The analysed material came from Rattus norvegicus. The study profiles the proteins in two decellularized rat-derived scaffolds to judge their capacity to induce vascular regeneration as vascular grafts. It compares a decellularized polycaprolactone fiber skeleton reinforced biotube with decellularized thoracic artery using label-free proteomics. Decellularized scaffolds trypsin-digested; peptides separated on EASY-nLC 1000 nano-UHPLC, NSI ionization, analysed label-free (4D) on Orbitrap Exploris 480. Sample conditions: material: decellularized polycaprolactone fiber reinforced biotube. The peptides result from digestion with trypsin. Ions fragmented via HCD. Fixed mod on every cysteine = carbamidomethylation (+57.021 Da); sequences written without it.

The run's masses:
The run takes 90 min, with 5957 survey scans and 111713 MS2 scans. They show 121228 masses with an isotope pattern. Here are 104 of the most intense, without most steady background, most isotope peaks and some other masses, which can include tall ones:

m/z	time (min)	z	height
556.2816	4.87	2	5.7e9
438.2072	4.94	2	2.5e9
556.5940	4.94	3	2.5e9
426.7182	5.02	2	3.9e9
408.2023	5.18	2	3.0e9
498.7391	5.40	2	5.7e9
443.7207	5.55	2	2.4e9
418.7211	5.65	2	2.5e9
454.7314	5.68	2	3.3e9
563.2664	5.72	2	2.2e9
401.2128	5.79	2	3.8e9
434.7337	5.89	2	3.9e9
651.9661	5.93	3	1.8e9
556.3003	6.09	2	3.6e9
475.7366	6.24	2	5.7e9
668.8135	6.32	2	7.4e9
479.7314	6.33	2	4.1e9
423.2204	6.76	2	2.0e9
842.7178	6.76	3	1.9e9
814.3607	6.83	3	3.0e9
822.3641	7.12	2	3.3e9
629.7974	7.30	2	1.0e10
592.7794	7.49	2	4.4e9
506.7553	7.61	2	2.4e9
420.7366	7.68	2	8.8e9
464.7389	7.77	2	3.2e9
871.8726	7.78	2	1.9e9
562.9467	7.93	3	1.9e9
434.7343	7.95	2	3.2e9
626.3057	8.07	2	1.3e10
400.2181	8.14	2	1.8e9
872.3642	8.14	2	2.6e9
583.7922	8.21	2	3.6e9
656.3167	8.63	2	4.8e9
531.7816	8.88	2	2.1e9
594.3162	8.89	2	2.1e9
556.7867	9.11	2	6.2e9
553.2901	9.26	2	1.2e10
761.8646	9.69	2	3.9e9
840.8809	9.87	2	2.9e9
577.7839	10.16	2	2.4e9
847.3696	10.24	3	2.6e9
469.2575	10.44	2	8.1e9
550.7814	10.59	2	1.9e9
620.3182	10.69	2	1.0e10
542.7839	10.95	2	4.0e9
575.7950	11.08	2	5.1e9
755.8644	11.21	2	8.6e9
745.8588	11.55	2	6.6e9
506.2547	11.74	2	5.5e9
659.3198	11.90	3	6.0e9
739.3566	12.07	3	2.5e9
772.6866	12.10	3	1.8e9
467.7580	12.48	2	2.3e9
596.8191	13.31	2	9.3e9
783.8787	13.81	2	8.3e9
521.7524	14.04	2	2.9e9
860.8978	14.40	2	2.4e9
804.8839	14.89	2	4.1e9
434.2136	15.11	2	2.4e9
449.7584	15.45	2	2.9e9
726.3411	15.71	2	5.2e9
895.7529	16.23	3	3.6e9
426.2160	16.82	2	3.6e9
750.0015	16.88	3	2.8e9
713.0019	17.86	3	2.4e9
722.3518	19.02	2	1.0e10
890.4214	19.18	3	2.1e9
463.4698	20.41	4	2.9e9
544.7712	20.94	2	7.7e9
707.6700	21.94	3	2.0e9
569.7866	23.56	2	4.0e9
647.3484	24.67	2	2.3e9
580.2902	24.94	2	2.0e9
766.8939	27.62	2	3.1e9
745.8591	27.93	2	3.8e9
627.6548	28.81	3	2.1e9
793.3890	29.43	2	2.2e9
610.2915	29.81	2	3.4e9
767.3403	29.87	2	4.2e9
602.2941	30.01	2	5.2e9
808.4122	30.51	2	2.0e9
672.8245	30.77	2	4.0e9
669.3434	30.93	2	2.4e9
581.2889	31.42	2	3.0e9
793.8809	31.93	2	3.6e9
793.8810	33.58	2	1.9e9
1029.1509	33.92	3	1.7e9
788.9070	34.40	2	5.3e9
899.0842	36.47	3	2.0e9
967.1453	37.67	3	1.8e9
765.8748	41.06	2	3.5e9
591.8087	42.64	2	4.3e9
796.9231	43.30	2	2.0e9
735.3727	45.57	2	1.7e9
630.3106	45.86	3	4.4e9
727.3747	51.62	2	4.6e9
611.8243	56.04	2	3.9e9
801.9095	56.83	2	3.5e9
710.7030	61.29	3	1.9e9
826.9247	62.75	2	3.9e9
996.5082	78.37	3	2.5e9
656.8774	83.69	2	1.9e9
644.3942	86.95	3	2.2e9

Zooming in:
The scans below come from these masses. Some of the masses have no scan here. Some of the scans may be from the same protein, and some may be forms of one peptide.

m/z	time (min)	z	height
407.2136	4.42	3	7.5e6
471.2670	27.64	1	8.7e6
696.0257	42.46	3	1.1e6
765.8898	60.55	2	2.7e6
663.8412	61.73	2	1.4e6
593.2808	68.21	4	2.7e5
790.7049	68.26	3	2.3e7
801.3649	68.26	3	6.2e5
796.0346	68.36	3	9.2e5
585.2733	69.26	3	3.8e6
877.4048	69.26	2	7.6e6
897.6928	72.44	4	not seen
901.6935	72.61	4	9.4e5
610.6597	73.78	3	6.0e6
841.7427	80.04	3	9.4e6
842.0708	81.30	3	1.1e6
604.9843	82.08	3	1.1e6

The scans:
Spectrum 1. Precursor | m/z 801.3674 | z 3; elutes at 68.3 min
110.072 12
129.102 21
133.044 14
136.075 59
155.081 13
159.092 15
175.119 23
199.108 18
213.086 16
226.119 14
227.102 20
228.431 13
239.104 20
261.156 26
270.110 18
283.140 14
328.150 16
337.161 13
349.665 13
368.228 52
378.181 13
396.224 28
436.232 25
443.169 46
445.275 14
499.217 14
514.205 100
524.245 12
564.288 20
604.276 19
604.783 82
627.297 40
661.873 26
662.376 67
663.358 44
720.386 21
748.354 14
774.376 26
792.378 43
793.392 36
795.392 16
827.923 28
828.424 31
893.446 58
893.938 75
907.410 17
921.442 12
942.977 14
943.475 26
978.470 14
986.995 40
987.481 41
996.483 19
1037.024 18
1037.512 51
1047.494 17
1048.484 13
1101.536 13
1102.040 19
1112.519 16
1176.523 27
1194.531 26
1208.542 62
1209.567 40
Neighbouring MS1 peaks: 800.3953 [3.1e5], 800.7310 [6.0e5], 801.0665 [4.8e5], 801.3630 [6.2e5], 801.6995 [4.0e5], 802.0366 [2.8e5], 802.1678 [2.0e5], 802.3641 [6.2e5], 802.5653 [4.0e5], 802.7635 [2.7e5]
Assigned peaks:
- imm. H, 110.072
- y1-H2O, 129.102
- imm. W, 159.092
- y3, 261.156
- int PDG, 270.110
- b3, 337.161
- b4, 436.232
- y5, 445.275
- b10-H2O^2, 524.245
- b5, 564.288
- y11^2, 604.783
- b6, 663.358
- b7-H2O, 774.376
- y7, 792.378
- a8, 893.446
- b8, 921.442
- b9, 978.470
- y9, 996.483
- b10-H2O, 1047.494
- b10-NH3, 1048.484
- b11-H2O, 1176.523
- b11, 1194.531
- y11, 1208.542
Proposed sequence: AQHVQVEEGSEPDGFW[Dioxidation]EALGGK
Conf.: fairly high, 85%

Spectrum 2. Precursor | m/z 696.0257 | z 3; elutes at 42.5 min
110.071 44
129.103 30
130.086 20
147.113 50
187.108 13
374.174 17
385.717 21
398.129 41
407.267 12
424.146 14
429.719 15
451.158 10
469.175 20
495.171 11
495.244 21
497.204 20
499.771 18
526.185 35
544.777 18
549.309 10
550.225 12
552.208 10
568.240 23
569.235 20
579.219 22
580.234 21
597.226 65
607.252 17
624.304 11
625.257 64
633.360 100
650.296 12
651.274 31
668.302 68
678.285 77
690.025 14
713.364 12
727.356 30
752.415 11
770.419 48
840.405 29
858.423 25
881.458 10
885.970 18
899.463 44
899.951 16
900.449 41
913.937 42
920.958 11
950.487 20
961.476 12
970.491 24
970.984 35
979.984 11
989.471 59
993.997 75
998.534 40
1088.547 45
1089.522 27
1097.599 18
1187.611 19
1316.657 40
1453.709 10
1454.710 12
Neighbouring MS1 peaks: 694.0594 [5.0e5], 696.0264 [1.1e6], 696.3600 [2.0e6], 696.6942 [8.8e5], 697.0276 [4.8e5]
Assigned peaks:
- imm. H, 110.071
- y1-H2O, 129.103
- y1-NH3, 130.086
- y1, 147.113
- b2, 187.108
- int PEF, 374.174
- y6^2, 385.717
- y3, 407.267
- b8^2, 429.719
- b9^2, 495.244
- y8^2, 499.771
- b10^2, 544.777
- y9^2, 549.309
- y5, 633.360
- parent-H2O^3, 690.025
- b13^2, 727.356
- y6-H2O, 752.415
- y6, 770.419
- b15^2, 840.405
- b8, 858.423
- y7-H2O, 881.458
- y15^2, 885.970
- y7, 899.463
- b16^2, 913.937
- y16^2, 950.487
- b17-H2O^2, 961.476
- b17^2, 970.491
- b17^2 13C, 970.984
- b9, 989.471
- y17^2, 993.997
- y8, 998.534
- b10, 1088.547
- y9, 1097.599
- b11, 1187.611
- b12, 1316.657
- b13, 1453.709
- b13 13C, 1454.710
Proposed sequence: VSETRPSTMVVEHPEFLK
Conf.: high, 99%

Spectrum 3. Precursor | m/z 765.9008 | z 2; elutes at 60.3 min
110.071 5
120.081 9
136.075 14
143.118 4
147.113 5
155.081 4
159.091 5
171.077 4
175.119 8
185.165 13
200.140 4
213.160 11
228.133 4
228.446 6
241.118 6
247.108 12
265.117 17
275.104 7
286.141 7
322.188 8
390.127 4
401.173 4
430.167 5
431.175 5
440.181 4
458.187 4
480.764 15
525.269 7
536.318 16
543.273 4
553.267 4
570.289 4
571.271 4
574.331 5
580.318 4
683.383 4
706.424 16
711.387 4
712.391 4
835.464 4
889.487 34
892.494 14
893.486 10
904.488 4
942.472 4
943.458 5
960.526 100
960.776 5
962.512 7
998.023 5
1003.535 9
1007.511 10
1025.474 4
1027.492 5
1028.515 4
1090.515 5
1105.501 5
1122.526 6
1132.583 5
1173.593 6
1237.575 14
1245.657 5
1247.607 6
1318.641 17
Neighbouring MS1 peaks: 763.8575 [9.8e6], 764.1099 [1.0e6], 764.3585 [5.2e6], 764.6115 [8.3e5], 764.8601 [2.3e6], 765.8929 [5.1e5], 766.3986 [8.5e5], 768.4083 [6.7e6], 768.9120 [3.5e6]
Assigned peaks:
- imm. F, 120.081
- y1, 175.119
- a2, 185.165
- b2, 213.160
- int VAD, 286.141
- y5, 574.331
- y8, 889.487
- y9, 1003.535
- y10, 1132.583
- y11, 1247.607
- y12, 1318.641
Proposed sequence: LVADENPFAQSALR
Conf.: high, 99%

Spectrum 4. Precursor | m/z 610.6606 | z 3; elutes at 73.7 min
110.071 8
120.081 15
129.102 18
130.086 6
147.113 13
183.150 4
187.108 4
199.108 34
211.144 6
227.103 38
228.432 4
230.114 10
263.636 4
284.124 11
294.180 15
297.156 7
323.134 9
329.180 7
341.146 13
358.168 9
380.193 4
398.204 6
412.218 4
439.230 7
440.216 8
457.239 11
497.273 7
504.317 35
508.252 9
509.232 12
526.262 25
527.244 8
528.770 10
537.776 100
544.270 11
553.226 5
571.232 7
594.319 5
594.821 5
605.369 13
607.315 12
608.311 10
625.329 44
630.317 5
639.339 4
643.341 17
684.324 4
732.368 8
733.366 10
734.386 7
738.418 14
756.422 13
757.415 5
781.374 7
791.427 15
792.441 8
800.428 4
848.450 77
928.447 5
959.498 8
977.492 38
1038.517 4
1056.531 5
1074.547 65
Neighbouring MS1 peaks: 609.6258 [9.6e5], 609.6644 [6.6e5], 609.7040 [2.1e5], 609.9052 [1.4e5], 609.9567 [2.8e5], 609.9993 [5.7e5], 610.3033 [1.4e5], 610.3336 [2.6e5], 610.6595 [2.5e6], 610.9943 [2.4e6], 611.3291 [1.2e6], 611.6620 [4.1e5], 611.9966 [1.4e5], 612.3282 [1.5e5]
Assigned peaks:
- imm. F, 120.081
- y1-H2O, 129.102
- y1-NH3, 130.086
- y1, 147.113
- int LP-CO, 183.150
- int VS, 187.108
- int TP, 199.108
- int LP, 211.144
- int PE, 227.103
- b2, 230.114
- int PEG, 284.124
- y2, 294.180
- int TQV, 329.180
- b3-NH3, 341.146
- b3, 358.168
- b4-H2O, 439.230
- b4-NH3, 440.216
- b4, 457.239
- y4, 504.317
- b5-H2O, 526.262
- b5-NH3, 527.244
- y10-H2O^2, 528.770
- y10^2, 537.776
- b5, 544.270
- int PEGGET, 571.232
- y11^2, 594.319
- y11^2 13C, 594.821
- y5, 605.369
- b6-H2O, 625.329
- b6, 643.341
- b7-H2O, 738.418
- b7, 756.422
- y7, 791.427
- y8, 848.450
- y9, 977.492
- y10-H2O, 1056.531
- y10, 1074.547
Proposed sequence: QTQVSVLPEGGETPLFK
Conf.: high, 99%

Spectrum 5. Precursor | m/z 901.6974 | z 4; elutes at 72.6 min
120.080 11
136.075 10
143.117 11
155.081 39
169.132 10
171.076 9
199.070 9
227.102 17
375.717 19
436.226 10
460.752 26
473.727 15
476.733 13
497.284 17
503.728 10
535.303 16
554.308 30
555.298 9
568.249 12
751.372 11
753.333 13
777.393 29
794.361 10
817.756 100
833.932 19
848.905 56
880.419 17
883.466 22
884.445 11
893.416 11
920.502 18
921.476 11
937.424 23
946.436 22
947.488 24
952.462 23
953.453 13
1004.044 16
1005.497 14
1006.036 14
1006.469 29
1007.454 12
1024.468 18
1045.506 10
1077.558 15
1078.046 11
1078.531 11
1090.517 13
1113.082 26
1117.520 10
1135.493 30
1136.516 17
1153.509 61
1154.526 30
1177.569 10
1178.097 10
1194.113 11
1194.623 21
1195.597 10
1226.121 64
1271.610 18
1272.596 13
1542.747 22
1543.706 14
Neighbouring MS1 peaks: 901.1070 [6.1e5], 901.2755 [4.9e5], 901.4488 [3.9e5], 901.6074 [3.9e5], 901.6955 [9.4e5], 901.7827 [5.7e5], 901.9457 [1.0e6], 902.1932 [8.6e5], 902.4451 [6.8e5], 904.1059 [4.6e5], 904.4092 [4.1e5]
Assigned peaks:
- int GP, 155.081
- int EP, 227.102
- b4, 436.226
- y9^2, 473.727
- b10-H2O^2, 503.728
- b5, 535.303
- b11-H2O^2, 568.249
- b7, 751.372
- y15^2, 777.393
- y23^3, 817.756
- y16^2, 833.932
- b8, 880.419
- y17^2, 883.466
- b9, 937.424
- y9, 946.436
- y18^2, 947.488
- y19^2, 1004.044
- b10-H2O, 1006.469
- b10-NH3, 1007.454
- b10, 1024.468
- b20-H2O^2, 1045.506
- y20^2, 1077.558
- y21^2, 1113.082
- b11-H2O, 1135.493
- b11, 1153.509
- y23^2, 1226.121
- y12, 1271.610
Proposed sequence: AQVHVSEEGSEPEAM[Oxidation]LQVLGPKPDLPQGTEDTAK
Conf.: fairly high, 90%

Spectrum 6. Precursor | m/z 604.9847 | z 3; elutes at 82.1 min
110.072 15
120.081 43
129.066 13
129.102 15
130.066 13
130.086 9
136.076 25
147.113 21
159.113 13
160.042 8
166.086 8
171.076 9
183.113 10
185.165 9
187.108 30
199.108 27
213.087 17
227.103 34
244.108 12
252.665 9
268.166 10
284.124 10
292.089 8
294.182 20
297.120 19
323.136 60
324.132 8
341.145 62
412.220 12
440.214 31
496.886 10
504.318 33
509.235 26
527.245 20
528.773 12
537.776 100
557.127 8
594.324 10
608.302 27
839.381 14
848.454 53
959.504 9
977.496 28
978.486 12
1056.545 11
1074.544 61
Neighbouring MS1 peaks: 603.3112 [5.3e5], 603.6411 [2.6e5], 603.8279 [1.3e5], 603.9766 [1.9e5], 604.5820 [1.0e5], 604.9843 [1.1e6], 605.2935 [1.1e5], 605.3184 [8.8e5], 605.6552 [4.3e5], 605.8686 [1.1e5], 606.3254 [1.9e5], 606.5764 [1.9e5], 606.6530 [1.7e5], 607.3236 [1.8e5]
Relative to scan 4, this peptide measures about 17.03 Da lighter. The peaks in common include that scan's y1, y2, y4, y8, y9, y10, y10^2 and y11^2. Moved by the same mass: scan 4's b2 to 213.087, b3 to 341.145, b4 to 440.214, b5 to 527.245.
Assigned peaks:
- imm. F, 120.081
- y1-H2O, 129.102
- y1-NH3, 130.086
- y1, 147.113
- int VS-CO, 159.113
- int VS, 187.108
- int TP, 199.108
- b2, 213.087
- int PE, 227.103
- y4^2, 252.665
- int PEG, 284.124
- y2, 294.182
- b3-H2O, 323.136
- b3, 341.145
- a4, 412.220
- b4, 440.214
- y4, 504.318
- b5-H2O, 509.235
- b5, 527.245
- y10-H2O^2, 528.773
- y10^2, 537.776
- y11^2, 594.324
- b6-H2O, 608.302
- y8, 848.454
- y9, 977.496
- y10-H2O, 1056.545
- y10, 1074.544
Proposed sequence: [Gln->pyro-Glu]-QTQVSVLPEGGETPLFK
Conf.: high, 99%

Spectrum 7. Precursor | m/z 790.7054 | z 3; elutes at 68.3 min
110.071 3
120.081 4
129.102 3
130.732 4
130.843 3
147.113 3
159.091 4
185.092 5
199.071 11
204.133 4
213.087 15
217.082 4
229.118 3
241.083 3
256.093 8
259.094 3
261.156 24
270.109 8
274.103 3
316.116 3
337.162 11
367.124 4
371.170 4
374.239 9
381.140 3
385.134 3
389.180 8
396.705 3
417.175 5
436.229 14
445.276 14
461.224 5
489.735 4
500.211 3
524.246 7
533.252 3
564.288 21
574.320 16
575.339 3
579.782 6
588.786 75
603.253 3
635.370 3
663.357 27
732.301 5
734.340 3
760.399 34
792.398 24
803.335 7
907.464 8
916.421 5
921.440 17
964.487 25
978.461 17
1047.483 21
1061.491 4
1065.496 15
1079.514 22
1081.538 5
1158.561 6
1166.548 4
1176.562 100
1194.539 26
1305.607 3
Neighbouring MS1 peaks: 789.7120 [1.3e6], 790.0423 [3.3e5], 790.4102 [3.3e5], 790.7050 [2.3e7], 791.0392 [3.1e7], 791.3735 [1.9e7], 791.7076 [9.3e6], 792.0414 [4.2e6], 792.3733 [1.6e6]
Relative to scan 1, the neutral mass is about 31.99 Da lighter. The peaks in common include that scan's b4, b5, b6, b8, b9, b11, y3 and y5. Shifted by that mass, divided by the ion's charge: scan 1's y7 to 760.399, y9 to 964.487, y11 to 1176.562, y11^2 to 588.786.
Assigned peaks:
- imm. H, 110.071
- imm. F, 120.081
- y1-H2O, 129.102
- y1, 147.113
- imm. W, 159.091
- int PD-CO, 185.092
- int SE-H2O, 199.071
- y2, 204.133
- int PD, 213.087
- int SE, 217.082
- int VE, 229.118
- int EE-H2O, 241.083
- int EGS-H2O, 256.093
- int EE, 259.094
- y3, 261.156
- int PDG, 270.109
- int EGS, 274.103
- int EEG, 316.116
- b3, 337.162
- y4, 374.239
- b7^2, 396.705
- int PDGF, 417.175
- b4, 436.229
- y5, 445.276
- b8^2, 461.224
- b9^2, 489.735
- b10-H2O^2, 524.246
- b10^2, 533.252
- b5, 564.288
- y6, 574.320
- y11-H2O^2, 579.782
- y11^2, 588.786
- int PDGFW, 603.253
- b6, 663.357
- int PDGFWE, 732.301
- y7, 760.399
- b7, 792.398
- y8, 907.464
- b8, 921.440
- y9, 964.487
- b9, 978.461
- b10-H2O, 1047.483
- b10, 1065.496
- y10, 1079.514
- y11-H2O, 1158.561
- a11, 1166.548
- y11, 1176.562
- b11, 1194.539
- y12, 1305.607
Proposed sequence: AQHVQVEEGSEPDGFWEALGGK
Conf.: high, 99%

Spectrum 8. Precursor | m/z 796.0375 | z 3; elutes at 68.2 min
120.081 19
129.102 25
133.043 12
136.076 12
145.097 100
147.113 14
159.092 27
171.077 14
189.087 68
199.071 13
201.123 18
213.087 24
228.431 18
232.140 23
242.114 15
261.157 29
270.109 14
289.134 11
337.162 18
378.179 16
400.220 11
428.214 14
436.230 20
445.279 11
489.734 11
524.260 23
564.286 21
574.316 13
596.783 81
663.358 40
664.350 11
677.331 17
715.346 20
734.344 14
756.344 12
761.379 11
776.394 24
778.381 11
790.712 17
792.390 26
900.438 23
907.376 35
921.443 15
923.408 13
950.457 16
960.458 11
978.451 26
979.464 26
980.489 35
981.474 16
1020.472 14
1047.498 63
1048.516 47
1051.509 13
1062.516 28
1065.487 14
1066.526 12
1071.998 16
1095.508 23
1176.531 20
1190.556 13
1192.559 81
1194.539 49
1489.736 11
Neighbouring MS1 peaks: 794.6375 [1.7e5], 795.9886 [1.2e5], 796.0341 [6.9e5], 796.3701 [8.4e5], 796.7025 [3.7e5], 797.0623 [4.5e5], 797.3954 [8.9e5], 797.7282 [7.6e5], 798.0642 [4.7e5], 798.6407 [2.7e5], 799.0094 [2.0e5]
Compared with scan 7, this peptide measures about 16.00 Da heavier. The peaks in common include that scan's b9, b9^2, b10, b11, y1, y3, y5 and y6. Moved by the same mass, divided by the ion's charge: that scan's y7 to 776.394, y9 to 980.489, y10 to 1095.508, y11 to 1192.559, y11^2 to 596.783.
Assigned peaks:
- imm. F, 120.081
- y1-H2O, 129.102
- y1, 147.113
- imm. W, 159.092
- int PD, 213.087
- y3, 261.157
- int PDG, 270.109
- b3, 337.162
- b4, 436.230
- y5, 445.279
- b9^2, 489.734
- b5, 564.286
- y6, 574.316
- y11^2, 596.783
- b6, 663.358
- y7, 776.394
- b7, 792.390
- b8, 921.443
- b9-H2O, 960.458
- b9, 978.451
- y9, 980.489
- b10-H2O, 1047.498
- b10, 1065.487
- y10, 1095.508
- b11-H2O, 1176.531
- y11, 1192.559
- b11, 1194.539
Proposed sequence: AQHVQVEEGSEPDGFW[Oxidation]EALGGK
Conf.: fairly high, 90%

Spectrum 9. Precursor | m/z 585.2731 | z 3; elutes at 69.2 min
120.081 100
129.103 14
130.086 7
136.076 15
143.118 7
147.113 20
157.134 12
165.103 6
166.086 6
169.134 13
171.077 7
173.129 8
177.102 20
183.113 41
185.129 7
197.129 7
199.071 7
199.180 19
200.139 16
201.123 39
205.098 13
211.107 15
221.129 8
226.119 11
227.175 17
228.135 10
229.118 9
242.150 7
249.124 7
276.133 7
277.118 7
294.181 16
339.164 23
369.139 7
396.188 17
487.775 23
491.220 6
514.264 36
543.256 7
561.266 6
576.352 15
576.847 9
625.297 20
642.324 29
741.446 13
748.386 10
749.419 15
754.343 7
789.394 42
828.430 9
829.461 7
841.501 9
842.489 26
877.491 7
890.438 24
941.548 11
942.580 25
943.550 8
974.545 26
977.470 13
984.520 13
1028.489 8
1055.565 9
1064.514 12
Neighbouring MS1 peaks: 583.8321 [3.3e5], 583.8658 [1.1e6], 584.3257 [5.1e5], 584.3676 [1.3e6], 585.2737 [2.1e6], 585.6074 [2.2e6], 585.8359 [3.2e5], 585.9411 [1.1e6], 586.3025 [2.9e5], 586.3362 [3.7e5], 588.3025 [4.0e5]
Assigned peaks:
- imm. F, 120.081
- y1-H2O, 129.103
- y1-NH3, 130.086
- imm. Y, 136.076
- y1, 147.113
- int GF-CO, 177.102
- int VQ-CO, 200.139
- a2, 201.123
- int GF, 205.098
- b2-H2O, 211.107
- int VQ, 228.135
- b2, 229.118
- y4-NH3^2, 249.124
- int FQ, 276.133
- int FE, 277.118
- y2, 294.181
- b3-H2O, 339.164
- b4-H2O, 396.188
- y4, 514.264
- b5-H2O, 543.256
- b5, 561.266
- y5-NH3, 625.297
- y5, 642.324
- y13-H2O^2, 754.343
- y6, 789.394
- y7, 890.438
- y8, 977.470
- y9, 1064.514
Proposed sequence: EVQGFESSTFQGYFK
Conf.: high, 99%

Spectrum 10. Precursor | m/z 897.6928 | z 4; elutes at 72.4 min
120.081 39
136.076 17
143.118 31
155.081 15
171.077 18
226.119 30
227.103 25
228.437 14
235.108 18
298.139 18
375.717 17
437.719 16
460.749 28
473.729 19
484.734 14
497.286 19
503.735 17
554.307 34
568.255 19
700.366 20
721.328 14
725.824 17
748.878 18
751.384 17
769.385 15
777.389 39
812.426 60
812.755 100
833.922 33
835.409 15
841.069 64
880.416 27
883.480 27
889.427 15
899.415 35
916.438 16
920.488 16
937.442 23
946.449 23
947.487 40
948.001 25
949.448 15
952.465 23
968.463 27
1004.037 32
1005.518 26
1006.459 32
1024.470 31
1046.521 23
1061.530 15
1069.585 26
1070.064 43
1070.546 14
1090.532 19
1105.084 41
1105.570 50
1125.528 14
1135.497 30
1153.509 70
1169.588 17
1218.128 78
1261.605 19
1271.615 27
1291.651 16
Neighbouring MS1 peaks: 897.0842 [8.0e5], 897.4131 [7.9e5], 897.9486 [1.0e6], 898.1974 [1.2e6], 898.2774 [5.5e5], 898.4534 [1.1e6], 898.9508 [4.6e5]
Against scan 5, this peptide measures about 16.02 Da lighter. Shared peaks include scan 5's y9, y9^2, y12, y15^2, y16^2, y17^2, y18^2 and y19^2. Shifted by that mass, divided by the ion's charge: that scan's y21^2 to 1105.084, y23^2 to 1218.128, y23^3 to 812.426.
Assigned peaks:
- int GP, 155.081
- int PQ, 226.119
- int EP, 227.103
- int PEA, 298.139
- y9^2, 473.729
- b10-H2O^2, 503.735
- b11-H2O^2, 568.255
- y13^2, 700.366
- y7, 721.328
- b14^2, 725.824
- y14^2, 748.878
- b7, 751.384
- y15^2, 777.389
- y23^3, 812.426
- y23^3 13C, 812.755
- y16^2, 833.922
- b8, 880.416
- y17^2, 883.480
- b9, 937.442
- y9, 946.449
- y18^2, 947.487
- b18-H2O^2, 952.465
- y19^2, 1004.037
- b10-H2O, 1006.459
- b10, 1024.470
- b20^2, 1046.521
- b31^3, 1090.532
- y21^2, 1105.084
- b11-H2O, 1135.497
- b11, 1153.509
- y22^2, 1169.588
- y23^2, 1218.128
- y12, 1271.615
Proposed sequence: AQVHVSEEGSEPEAMLQVLGPKPDLPQGTEDTAK
Conf.: high, 99%

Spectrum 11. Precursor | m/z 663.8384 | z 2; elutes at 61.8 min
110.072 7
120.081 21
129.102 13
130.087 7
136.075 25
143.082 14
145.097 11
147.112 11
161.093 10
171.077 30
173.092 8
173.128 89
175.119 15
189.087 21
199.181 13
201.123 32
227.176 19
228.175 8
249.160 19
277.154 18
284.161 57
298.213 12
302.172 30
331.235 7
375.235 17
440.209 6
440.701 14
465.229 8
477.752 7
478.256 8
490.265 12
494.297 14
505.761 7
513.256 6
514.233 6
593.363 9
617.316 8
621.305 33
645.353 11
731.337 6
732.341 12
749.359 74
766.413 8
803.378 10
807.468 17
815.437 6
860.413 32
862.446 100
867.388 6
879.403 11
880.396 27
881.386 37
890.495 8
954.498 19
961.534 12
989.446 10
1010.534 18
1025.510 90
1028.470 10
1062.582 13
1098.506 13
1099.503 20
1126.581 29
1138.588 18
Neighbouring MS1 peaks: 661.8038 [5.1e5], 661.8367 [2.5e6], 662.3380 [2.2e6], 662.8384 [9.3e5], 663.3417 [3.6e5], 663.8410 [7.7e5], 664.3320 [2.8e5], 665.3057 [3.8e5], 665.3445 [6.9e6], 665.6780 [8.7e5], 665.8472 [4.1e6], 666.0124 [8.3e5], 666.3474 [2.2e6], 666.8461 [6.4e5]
Assigned peaks:
- imm. Y, 136.075
- a2, 161.093
- b2-H2O, 171.077
- int SL-CO, 173.128
- y1, 175.119
- b2, 189.087
- int SL, 201.123
- int LY-CO, 249.160
- int LY, 277.154
- b3-H2O, 284.161
- b3, 302.172
- y3, 375.235
- b4, 465.229
- y4, 490.265
- y8^2, 513.256
- y5, 621.305
- y6-H2O, 731.337
- y6-NH3, 732.341
- y6, 749.359
- y7, 862.446
- y8, 1025.510
- y9, 1138.588
Proposed sequence: STLYLQMDSLR
Conf.: high, 99%

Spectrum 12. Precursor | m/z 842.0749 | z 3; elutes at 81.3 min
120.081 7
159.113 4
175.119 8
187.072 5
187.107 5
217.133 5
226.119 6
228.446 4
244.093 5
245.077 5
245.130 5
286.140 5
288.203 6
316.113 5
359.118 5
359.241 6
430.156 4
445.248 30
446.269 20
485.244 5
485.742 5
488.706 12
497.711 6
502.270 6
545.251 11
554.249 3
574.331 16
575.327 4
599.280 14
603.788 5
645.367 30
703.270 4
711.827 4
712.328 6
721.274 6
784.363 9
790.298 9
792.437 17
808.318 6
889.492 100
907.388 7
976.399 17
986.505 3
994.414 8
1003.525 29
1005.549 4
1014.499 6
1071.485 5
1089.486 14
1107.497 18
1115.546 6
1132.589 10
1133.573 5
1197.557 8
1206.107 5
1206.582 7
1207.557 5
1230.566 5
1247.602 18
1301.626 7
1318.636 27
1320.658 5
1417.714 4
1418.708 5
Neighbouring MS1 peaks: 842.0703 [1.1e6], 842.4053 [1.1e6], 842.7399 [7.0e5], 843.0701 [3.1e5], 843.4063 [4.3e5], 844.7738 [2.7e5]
Relative to scan 3, this peptide measures about 993.42 Da heavier. Shared peaks include scan 3's y1, y5, y8, y9, y10, y11 and y12. Shifted by that mass: that scan's b2 to 1206.582 (b13 here).
Assigned peaks:
- imm. F, 120.081
- a2, 159.113
- y1, 175.119
- int AD, 187.072
- b2, 187.107
- int PF-CO, 217.133
- int EN, 244.093
- int DE, 245.077
- int PF, 245.130
- int VAD, 286.140
- y2, 288.203
- int ADE, 316.113
- int DEN, 359.118
- y3, 359.241
- int ADEN, 430.156
- y8^2, 445.248
- y4, 446.269
- y9^2, 502.270
- y5, 574.331
- y6, 645.367
- b8-H2O, 703.270
- b8, 721.274
- b9-H2O, 790.298
- y7, 792.437
- b9, 808.318
- y8, 889.492
- b10, 907.388
- b11-H2O, 976.399
- y9-NH3, 986.505
- b11, 994.414
- y9, 1003.525
- b12-H2O, 1089.486
- b12, 1107.497
- y10-NH3, 1115.546
- y10, 1132.589
- b13, 1206.582
- y11-NH3, 1230.566
- y11, 1247.602
- y12-NH3, 1301.626
- y12, 1318.636
- y13, 1417.714
- y13 13C, 1418.708
Proposed sequence: VSN[Deamidated]SGGSMSVSLVADENPFAQSALR
Conf.: fairly high, 90%

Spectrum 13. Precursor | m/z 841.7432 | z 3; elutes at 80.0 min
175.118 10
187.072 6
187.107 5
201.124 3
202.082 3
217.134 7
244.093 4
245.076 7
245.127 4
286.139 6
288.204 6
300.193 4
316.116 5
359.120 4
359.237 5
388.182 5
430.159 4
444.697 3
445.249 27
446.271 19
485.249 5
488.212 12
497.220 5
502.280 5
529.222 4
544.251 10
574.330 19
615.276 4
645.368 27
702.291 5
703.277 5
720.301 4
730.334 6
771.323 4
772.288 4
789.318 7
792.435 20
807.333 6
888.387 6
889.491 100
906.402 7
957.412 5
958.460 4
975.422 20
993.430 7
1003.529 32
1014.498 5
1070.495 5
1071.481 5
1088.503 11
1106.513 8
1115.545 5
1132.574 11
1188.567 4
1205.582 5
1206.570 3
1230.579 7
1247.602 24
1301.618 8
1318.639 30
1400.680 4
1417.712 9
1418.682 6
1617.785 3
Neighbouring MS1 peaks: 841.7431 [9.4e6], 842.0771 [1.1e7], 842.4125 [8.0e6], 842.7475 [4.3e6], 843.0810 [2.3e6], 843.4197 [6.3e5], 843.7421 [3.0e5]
Against scan 12, this peptide measures about 1.00 Da lighter. Recurring here: that scan's y7, y8, y8^2, y9, y10, y11, y12 and y13. Shifted by that mass: that scan's b9 to 807.333, b10 to 906.402, b11 to 993.430, b12 to 1106.513, b13 to 1205.582.
Assigned peaks:
- y1, 175.118
- int AD, 187.072
- b2, 187.107
- int SL, 201.124
- int SN, 202.082
- int PF-CO, 217.134
- int EN, 244.093
- int DE, 245.076
- int PF, 245.127
- int VAD, 286.139
- y2, 288.204
- int VSL, 300.193
- int ADE, 316.116
- int DEN, 359.120
- y3, 359.237
- b4, 388.182
- int ADEN, 430.159
- y8^2, 445.249
- y4, 446.271
- int ENPF, 488.212
- y5, 574.330
- y6, 645.368
- b8-H2O, 702.291
- b8-NH3, 703.277
- b8, 720.301
- b9-H2O, 789.318
- y7, 792.435
- b9, 807.333
- b10-H2O, 888.387
- y8, 889.491
- b10, 906.402
- b11-H2O, 975.422
- b11, 993.430
- y9, 1003.529
- b12-H2O, 1088.503
- b12, 1106.513
- y10-NH3, 1115.545
- y10, 1132.574
- b13-NH3, 1188.567
- b13, 1205.582
- y11-NH3, 1230.579
- y11, 1247.602
- y12-NH3, 1301.618
- y12, 1318.639
- y13-NH3, 1400.680
- y13, 1417.712
Proposed sequence: VSNSGGSMSVSLVADENPFAQSALR
Conf.: high, 99%

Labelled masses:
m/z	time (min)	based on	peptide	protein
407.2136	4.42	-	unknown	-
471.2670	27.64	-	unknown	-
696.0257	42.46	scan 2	VSETRPSTMVVEHPEFLK	Gsn
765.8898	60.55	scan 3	LVADENPFAQSALR	Gsn
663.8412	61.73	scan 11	STLYLQMDSLR	LOC367586 protein (Q5M7V3)
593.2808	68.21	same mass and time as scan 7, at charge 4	AQHVQVEEGSEPDGFWEALGGK	Gsn
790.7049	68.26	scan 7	AQHVQVEEGSEPDGFWEALGGK	Gsn
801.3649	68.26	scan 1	AQHVQVEEGSEPDGFW[Dioxidation]EALGGK	Gsn
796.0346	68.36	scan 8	AQHVQVEEGSEPDGFW[Oxidation]EALGGK	Gsn
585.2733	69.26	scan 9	EVQGFESSTFQGYFK	Gsn
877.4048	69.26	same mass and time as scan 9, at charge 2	EVQGFESSTFQGYFK	Gsn
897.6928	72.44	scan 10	AQVHVSEEGSEPEAMLQVLGPKPDLPQGTEDTAK	Gsn
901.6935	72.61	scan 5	AQVHVSEEGSEPEAM[Oxidation]LQVLGPKPDLPQGTEDTAK	Gsn
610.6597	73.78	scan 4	QTQVSVLPEGGETPLFK	Gsn
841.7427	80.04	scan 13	VSNSGGSMSVSLVADENPFAQSALR	Gsn
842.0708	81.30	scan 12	VSN[Deamidated]SGGSMSVSLVADENPFAQSALR	Gsn
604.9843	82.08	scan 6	[Gln->pyro-Glu]-QTQVSVLPEGGETPLFK	Gsn

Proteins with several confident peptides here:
- Scans 1, 2, 3, 4, 5, 6, 7, 8, 9, 10, 12 and 13: 7 peptides of Gelsolin (Gsn, Q68FP1). These scans cover residues 42-59, 146-160, 254-287, 301-325, 372-388 and 625-646 of its 780 residues.